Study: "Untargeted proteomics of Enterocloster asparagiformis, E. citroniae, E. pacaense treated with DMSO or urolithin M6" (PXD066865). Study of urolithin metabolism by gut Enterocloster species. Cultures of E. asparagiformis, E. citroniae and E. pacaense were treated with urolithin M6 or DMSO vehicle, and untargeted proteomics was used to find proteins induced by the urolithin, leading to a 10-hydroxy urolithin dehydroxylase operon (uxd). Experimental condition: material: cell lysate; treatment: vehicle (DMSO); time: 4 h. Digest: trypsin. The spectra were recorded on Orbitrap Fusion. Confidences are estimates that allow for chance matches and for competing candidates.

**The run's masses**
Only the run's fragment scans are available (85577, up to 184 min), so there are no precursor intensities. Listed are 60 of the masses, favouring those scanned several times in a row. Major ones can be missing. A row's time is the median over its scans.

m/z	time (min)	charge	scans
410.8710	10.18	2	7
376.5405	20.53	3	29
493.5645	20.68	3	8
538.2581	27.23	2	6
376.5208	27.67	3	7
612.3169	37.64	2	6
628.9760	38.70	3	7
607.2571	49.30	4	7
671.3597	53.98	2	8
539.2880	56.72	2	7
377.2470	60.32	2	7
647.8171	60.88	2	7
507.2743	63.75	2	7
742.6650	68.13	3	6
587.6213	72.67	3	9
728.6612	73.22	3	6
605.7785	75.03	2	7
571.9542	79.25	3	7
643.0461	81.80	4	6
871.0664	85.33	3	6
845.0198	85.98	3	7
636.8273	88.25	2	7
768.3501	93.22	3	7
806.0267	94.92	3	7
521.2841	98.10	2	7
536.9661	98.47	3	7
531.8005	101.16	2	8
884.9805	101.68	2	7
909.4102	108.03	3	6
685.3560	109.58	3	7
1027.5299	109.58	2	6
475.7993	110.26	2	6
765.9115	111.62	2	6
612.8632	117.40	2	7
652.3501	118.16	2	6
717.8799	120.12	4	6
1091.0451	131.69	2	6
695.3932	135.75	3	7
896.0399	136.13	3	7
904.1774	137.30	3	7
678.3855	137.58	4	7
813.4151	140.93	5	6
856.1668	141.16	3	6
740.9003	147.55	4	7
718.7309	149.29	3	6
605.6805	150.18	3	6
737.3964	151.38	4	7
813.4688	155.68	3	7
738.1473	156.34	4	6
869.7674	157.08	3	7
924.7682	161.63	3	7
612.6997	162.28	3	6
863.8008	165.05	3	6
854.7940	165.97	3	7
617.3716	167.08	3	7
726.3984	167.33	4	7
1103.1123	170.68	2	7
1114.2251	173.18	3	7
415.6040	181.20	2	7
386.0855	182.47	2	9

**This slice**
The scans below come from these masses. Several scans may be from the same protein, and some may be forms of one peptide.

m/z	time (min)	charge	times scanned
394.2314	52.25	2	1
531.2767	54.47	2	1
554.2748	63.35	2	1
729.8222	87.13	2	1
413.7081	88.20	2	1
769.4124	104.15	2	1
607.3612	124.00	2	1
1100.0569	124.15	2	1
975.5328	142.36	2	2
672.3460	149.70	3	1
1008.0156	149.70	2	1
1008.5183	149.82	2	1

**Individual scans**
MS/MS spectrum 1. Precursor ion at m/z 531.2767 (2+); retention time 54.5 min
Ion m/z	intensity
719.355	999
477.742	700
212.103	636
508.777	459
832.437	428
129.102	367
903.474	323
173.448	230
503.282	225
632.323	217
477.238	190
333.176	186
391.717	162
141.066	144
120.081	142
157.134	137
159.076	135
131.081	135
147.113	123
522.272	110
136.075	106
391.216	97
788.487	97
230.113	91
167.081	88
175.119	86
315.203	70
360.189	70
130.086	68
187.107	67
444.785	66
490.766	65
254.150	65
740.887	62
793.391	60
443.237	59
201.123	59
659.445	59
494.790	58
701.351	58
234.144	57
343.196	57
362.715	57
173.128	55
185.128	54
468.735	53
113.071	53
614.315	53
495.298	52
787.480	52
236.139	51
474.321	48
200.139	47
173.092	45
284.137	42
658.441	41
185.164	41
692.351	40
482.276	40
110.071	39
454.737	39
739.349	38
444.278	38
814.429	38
Peptide call: GTALSEGIGEK [very high, 99%]
From: 4-diphosphocytidyl-2-C-methyl-D-erythritol kinase (ispE, A0A3E2VTJ3, Enterocloster citroniae)
Fragment annotation: 719.355 y7, 212.103 b3-H2O, 832.437 y8, 129.102 y1-H2O, 903.474 y9, 503.282 y5, 632.323 y6, 333.176 y3, 141.066 b2-H2O, 157.134 int. AL-CO, 159.076 b2, 131.081 a2, 147.113 y1, 522.272 prec-H2O++, 230.113 b3, 315.203 a4, 130.086 y1-NH3, 443.237 y9-H2O++, 201.123 int. LS, 701.351 y7-H2O, 343.196 b4, 173.128 int. LS-CO, 185.128 int. AL, 614.315 y6-H2O, 173.092 int. TA, 814.429 y8-H2O

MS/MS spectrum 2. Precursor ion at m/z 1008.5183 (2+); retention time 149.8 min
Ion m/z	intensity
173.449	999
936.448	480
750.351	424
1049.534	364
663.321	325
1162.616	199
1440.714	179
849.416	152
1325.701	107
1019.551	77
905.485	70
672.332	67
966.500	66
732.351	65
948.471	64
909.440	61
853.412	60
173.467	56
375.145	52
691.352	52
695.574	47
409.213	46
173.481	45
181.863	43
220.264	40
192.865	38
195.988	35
Peptide call: LGASFVDYLLSVSPGGYNR at M+1 [high, 90%]
From: (S)-ureidoglycine aminohydrolase (ABID13_002489, A0ABV2FXU7, Enterocloster citroniae)
Fragment annotation: 936.448 y9, 750.351 y7, 1049.534 y10, 663.321 y6, 1162.616 y11, 1440.714 y13, 849.416 y8, 1325.701 y12, 672.332 b7-H2O, 966.500 b9, 732.351 y7-H2O, 948.471 b9-H2O, 853.412 b8

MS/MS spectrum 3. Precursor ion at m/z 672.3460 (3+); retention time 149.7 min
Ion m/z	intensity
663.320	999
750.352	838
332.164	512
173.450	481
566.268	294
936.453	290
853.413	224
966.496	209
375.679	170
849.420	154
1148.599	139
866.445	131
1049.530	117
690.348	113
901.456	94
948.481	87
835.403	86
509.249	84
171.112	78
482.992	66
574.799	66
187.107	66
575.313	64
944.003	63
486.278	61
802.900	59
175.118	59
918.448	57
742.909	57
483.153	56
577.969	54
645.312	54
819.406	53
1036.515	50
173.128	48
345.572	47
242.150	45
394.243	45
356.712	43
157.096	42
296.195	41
Peptide call: LGASFVDYLLSVSPGGYNR [very high, 99%]
From: (S)-ureidoglycine aminohydrolase (ABID13_002489, A0ABV2FXU7, Enterocloster citroniae)
Fragment annotation: 663.320 y6, 750.352 y7, 332.164 y6++, 566.268 y5, 936.453 y9, 853.413 b8, 966.496 b9, 375.679 y7++, 849.420 y8, 1148.599 b11-H2O, 1049.530 y10, 690.348 b7, 948.481 b9-H2O, 835.403 b8-H2O, 509.249 y4, 171.112 b2, 187.107 int. SV, 575.313 b6, 175.118 y1, 918.448 y9-H2O, 242.150 b3

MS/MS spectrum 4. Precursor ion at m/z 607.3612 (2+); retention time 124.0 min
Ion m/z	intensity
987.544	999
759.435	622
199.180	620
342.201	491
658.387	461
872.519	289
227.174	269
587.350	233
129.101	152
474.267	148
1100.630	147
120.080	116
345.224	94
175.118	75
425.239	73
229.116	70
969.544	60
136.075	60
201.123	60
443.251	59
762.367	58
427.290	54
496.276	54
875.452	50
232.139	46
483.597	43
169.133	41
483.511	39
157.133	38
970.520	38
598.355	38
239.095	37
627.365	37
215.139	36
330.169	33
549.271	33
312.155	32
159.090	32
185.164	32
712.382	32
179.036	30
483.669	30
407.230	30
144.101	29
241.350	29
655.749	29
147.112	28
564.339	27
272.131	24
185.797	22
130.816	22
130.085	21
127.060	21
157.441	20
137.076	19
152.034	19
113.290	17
Peptide call: ILDLTALELGR [very high, 99%]
From: Glutamyl-tRNA(Gln) amidotransferase subunit A (gatA, C0D5Z8, [Clostridium] asparagiforme)
Fragment annotation: 987.544 y9, 759.435 y7, 199.180 a2, 342.201 b3, 658.387 y6, 872.519 y8, 227.174 b2, 587.350 y5, 474.267 y4, 1100.630 y10, 345.224 y3, 175.118 y1, 229.116 int. LD, 201.123 int. LD-CO, 443.251 int. LDLT, 232.139 y2, 970.520 y9-NH3, 598.355 prec-H2O++, 627.365 b6, 215.139 int. LT

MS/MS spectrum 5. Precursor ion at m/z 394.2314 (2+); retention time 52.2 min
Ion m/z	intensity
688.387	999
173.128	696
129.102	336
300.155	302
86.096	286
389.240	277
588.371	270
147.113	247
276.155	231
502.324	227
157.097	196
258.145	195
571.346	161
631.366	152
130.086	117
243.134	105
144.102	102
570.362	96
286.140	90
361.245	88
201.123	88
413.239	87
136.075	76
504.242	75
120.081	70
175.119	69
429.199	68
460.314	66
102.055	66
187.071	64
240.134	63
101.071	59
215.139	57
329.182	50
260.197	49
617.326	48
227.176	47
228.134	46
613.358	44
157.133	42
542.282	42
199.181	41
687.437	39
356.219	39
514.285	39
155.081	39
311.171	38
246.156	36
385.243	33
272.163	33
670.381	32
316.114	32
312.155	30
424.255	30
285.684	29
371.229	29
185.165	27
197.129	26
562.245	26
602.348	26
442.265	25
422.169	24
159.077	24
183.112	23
Peptide call: VGEILEK [very high, 99%]
From: ABC transporter, solute-binding protein (CLOSTASPAR_04890, C0D6J3, [Clostridium] asparagiforme)
Fragment annotation: 688.387 y6, 129.102 a2, 300.155 int. GEI, 86.096 immonium L/I, 389.240 y3, 147.113 y1, 276.155 y2, 502.324 y4, 157.097 b2, 258.145 a3, 631.366 y5, 130.086 y1-NH3, 243.134 int. EI, 286.140 b3, 413.239 int. GEIL, 102.055 immonium E, 187.071 int. GE, 215.139 int. EI-CO, 227.176 int. IL, 613.358 y5-H2O, 199.181 int. IL-CO, 356.219 int. EIL, 670.381 y6-H2O, 371.229 y3-H2O, 159.077 int. GE-CO

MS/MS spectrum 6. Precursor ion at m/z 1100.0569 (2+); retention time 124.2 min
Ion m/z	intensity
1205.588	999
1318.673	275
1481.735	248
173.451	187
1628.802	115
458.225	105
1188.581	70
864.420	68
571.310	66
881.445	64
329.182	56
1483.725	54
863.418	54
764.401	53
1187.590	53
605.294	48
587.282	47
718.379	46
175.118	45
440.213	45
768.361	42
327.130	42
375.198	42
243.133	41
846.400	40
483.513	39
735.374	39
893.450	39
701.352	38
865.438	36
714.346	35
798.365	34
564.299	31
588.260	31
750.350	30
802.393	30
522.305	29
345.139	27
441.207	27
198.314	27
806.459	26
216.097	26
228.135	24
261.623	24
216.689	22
Peptide call: IETNLFYLPTNEQNLAYR [very high, 99%]
From: 4-diphosphocytidyl-2-C-methyl-D-erythritol kinase (ispE, A0A3E2VTJ3, Enterocloster citroniae)
Fragment annotation: 1205.588 y10, 1318.673 y11, 1481.735 y12, 1628.802 y13, 458.225 b4, 1188.581 y10-NH3, 864.420 b7-NH3, 571.310 b5, 881.445 b7, 329.182 int. TNL, 863.418 b7-H2O, 764.401 y6, 1187.590 y10-H2O, 718.379 b6, 175.118 y1, 440.213 b4-H2O, 327.130 int. ETN-H2O, 243.133 b2, 893.450 y7, 701.352 b6-NH3, 522.305 y4, 345.139 int. ETN, 216.097 int. TN, 228.135 int. NL

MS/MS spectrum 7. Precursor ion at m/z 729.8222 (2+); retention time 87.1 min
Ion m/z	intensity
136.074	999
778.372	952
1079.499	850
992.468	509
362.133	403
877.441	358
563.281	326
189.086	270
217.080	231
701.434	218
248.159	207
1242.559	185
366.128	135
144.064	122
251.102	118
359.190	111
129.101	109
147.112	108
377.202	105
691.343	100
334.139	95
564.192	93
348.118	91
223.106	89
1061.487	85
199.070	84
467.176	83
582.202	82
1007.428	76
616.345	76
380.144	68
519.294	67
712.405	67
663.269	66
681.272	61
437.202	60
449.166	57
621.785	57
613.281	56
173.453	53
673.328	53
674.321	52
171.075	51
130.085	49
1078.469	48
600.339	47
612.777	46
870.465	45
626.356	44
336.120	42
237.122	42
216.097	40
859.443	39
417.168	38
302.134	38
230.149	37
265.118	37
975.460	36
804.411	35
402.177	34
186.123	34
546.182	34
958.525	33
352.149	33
Peptide call: DTYSDVSQWETK [moderate, 75%]; else other [very low, 25%]
Fragment annotation: 136.074 immonium Y, 778.372 y6, 1079.499 y9, 992.468 y8, 362.133 b3-H2O, 877.441 y7, 563.281 y4, 189.086 a2, 217.080 b2, 248.159 y2, 1242.559 y10, 366.128 int. YSD, 251.102 int. YS, 359.190 y3-H2O, 129.101 y1-H2O, 147.112 y1, 377.202 y3, 691.343 y5, 564.192 b5-H2O, 348.118 int. YSD-H2O, 223.106 int. YS-CO, 1061.487 y9-H2O, 199.070 b2-H2O, 467.176 b4, 582.202 b5, 380.144 b3, 681.272 b6, 449.166 b4-H2O, 621.785 y10++, 613.281 y10-H2O++ isotope, 673.328 y5-H2O, 130.085 y1-NH3, 612.777 y10-H2O++, 237.122 int. TY-CO, 216.097 int. SQ, 302.134 int. SDV, 230.149 y2-H2O, 265.118 int. TY, 402.177 int. SQW, 352.149 a3

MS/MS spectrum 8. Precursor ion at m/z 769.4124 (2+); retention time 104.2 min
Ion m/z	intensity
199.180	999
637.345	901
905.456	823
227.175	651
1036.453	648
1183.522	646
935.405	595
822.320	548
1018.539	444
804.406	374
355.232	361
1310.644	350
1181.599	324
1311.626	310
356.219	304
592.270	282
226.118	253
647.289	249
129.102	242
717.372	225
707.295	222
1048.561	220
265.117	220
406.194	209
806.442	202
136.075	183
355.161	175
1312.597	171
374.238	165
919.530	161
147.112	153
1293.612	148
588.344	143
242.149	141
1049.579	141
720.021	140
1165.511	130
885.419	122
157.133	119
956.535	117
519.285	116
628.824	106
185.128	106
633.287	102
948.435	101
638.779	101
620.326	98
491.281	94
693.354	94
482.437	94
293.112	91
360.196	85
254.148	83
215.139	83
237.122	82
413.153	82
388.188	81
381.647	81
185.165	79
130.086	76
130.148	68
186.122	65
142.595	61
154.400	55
Peptide call: LIEYLTSEDVNLK at M+1 [very high, 99%]
From: ABC transporter, solute-binding protein (CLOSTASPAR_04890, C0D6J3, [Clostridium] asparagiforme)
Fragment annotation: 199.180 a2, 905.456 y8, 227.175 b2, 1018.539 y9, 804.406 y7, 1310.644 y11, 1181.599 y10, 356.219 b3, 129.102 y1-H2O, 717.372 y6, 406.194 int. IEY, 136.075 immonium Y, 374.238 y3, 147.112 y1, 1293.612 y11-NH3, 588.344 y5, 519.285 b4, 388.188 int. IEY-H2O, 130.086 y1-NH3

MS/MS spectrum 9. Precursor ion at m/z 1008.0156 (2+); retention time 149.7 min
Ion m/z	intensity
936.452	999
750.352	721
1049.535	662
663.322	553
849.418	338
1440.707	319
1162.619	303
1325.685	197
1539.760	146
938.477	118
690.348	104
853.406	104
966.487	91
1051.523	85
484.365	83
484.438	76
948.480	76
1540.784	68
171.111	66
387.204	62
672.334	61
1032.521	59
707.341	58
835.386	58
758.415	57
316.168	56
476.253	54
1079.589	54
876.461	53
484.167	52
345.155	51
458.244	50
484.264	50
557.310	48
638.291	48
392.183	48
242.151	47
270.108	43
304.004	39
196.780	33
The same neutral mass as scan 3, in a different charge state and at about the same time. The peaks in common include scan 3's b7, b8, b9, y6, y7, y8, y9 and y10.
Peptide call: LGASFVDYLLSVSPGGYNR [very high, 99%]
From: (S)-ureidoglycine aminohydrolase (ABID13_002489, A0ABV2FXU7, Enterocloster citroniae)
Fragment annotation: 936.452 y9, 750.352 y7, 1049.535 y10, 663.322 y6, 849.418 y8, 1440.707 y13, 1162.619 y11, 1325.685 y12, 1539.760 y14, 690.348 b7, 853.406 b8, 966.487 b9, 948.480 b9-H2O, 171.111 b2, 672.334 b7-H2O, 1032.521 y10-NH3, 835.386 b8-H2O, 476.253 b5, 1079.589 b10, 458.244 b5-H2O, 557.310 b6-H2O, 392.183 int. DYL, 242.151 b3

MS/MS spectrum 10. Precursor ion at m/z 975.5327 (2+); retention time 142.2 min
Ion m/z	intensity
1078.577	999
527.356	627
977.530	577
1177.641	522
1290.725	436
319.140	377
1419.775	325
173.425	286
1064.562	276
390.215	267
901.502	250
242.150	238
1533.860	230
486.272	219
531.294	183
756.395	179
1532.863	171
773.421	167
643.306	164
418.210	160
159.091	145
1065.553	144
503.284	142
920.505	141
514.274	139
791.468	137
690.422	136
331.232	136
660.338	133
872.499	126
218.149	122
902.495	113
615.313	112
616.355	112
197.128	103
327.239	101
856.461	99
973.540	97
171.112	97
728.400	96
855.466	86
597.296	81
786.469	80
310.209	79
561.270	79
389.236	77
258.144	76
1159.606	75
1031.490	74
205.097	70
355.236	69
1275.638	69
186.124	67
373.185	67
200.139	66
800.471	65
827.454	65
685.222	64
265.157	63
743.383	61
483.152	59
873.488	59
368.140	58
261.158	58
Peptide call: FGNVLELVTGETYPVIAK [very high, 99%]
From: 4-diphosphocytidyl-2-C-methyl-D-erythritol kinase (ispE, A0A3E2VTJ3, Enterocloster citroniae)
Fragment annotation: 1078.577 y10, 527.356 y5, 977.530 y9, 1177.641 y11, 1290.725 y12, 319.140 b3, 1419.775 y13, 390.215 a4, 1533.860 y14 isotope, 531.294 b5, 756.395 b7-NH3, 1532.863 y14, 773.421 b7, 643.306 b6-NH3, 418.210 b4, 920.505 y8, 514.274 b5-NH3, 791.468 y7, 690.422 y6, 331.232 y3, 660.338 b6, 872.499 b8, 218.149 y2, 902.495 y8-H2O, 197.128 int. PV, 973.540 b9, 855.466 b8-NH3, 258.144 int. VTG, 1159.606 b11, 205.097 b2, 200.139 y2-H2O, 873.488 y16++

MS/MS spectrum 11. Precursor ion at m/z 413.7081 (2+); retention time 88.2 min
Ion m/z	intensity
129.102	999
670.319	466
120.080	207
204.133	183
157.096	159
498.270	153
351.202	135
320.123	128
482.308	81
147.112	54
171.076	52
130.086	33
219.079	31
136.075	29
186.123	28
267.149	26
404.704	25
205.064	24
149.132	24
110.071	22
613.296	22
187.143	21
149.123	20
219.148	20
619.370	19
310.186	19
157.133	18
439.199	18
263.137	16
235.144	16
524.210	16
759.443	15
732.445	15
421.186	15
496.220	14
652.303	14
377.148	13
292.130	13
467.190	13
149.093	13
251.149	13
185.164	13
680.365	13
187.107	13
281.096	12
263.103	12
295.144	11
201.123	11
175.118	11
Peptide call: GVGDFFGK [very high, 99%]
From: TIGR00266 family protein (CLOSTASPAR_00176, C0CT78, [Clostridium] asparagiforme)
Fragment annotation: 129.102 a2, 670.319 y6, 120.080 immonium F, 204.133 y2, 157.096 b2, 498.270 y4, 351.202 y3, 320.123 int. GDF, 147.112 y1, 130.086 y1-NH3, 186.123 a3, 267.149 int. FF-CO, 404.704 prec-H2O++, 613.296 y5, 652.303 y6-H2O, 467.190 int. GDFF, 187.107 y2-NH3, 263.103 int. DF, 295.144 int. FF

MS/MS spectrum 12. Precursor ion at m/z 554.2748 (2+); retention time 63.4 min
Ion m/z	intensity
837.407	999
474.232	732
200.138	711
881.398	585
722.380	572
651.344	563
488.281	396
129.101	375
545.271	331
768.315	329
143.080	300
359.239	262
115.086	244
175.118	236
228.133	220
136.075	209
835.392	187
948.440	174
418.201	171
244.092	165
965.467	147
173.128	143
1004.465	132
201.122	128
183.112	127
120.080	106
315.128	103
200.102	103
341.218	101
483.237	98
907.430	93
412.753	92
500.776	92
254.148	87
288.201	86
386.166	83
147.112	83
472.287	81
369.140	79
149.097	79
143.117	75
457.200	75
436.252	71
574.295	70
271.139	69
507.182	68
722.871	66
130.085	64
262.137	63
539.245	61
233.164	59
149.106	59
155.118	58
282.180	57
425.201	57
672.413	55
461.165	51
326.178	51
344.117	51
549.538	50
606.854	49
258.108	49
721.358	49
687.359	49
Peptide call: AAQDAYEALR [very high, 99%]
From: a variant or close relative of 4-diphosphocytidyl-2-C-methyl-D-erythritol kinase (ispE, A0A3E2VTJ3, Enterocloster citroniae)
Fragment annotation: 837.407 y7, 474.232 y8-H2O++, 722.380 y6, 651.344 y5, 488.281 y4, 545.271 prec-H2O++, 143.080 b2, 359.239 y3, 115.086 a2, 175.118 y1, 136.075 immonium Y, 948.440 y8-NH3, 244.092 int. QD, 965.467 y8, 315.128 int. AQD, 200.102 int. AQ, 483.237 y8++, 288.201 y2, 386.166 b4, 369.140 b4-NH3, 457.200 b5, 271.139 b3, 326.178 y5++

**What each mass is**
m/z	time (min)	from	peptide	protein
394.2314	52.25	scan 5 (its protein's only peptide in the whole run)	VGEILEK	ABC transporter, solute-binding protein (C0D6J3) (rests on one peptide)
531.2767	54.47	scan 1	GTALSEGIGEK	ispE
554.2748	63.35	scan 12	AAQDAYEALR	a variant or close relative of ispE
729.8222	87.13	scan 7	DTYSDVSQWETK (uncertain)	-
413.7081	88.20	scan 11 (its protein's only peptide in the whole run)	GVGDFFGK	TIGR00266 family protein (C0CT78) (rests on one peptide)
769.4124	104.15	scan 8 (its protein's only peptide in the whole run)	LIEYLTSEDVNLK at M+1	ABC transporter, solute-binding protein (C0D6J3) (rests on one peptide)
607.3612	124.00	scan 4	ILDLTALELGR	gatA
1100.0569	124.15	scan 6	IETNLFYLPTNEQNLAYR	ispE
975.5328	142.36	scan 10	FGNVLELVTGETYPVIAK	ispE
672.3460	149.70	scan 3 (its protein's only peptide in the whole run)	LGASFVDYLLSVSPGGYNR	(S)-ureidoglycine aminohydrolase (A0ABV2FXU7) (rests on one peptide)
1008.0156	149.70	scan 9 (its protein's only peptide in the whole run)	LGASFVDYLLSVSPGGYNR	(S)-ureidoglycine aminohydrolase (A0ABV2FXU7) (rests on one peptide)
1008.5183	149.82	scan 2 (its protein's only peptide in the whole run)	LGASFVDYLLSVSPGGYNR at M+1	(S)-ureidoglycine aminohydrolase (A0ABV2FXU7) (rests on one peptide)

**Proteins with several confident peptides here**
- Scans 1, 6, 10 and 12: 4 peptides of 4-diphosphocytidyl-2-C-methyl-D-erythritol kinase (ispE, A0A3E2VTJ3, Enterocloster citroniae) or of its close relatives.
- Scans 5 and 8: 2 peptides of ABC transporter, solute-binding protein (CLOSTASPAR_04890, C0D6J3, [Clostridium] asparagiforme). These scans cover residues 94-100 and 348-360 of its 448 residues.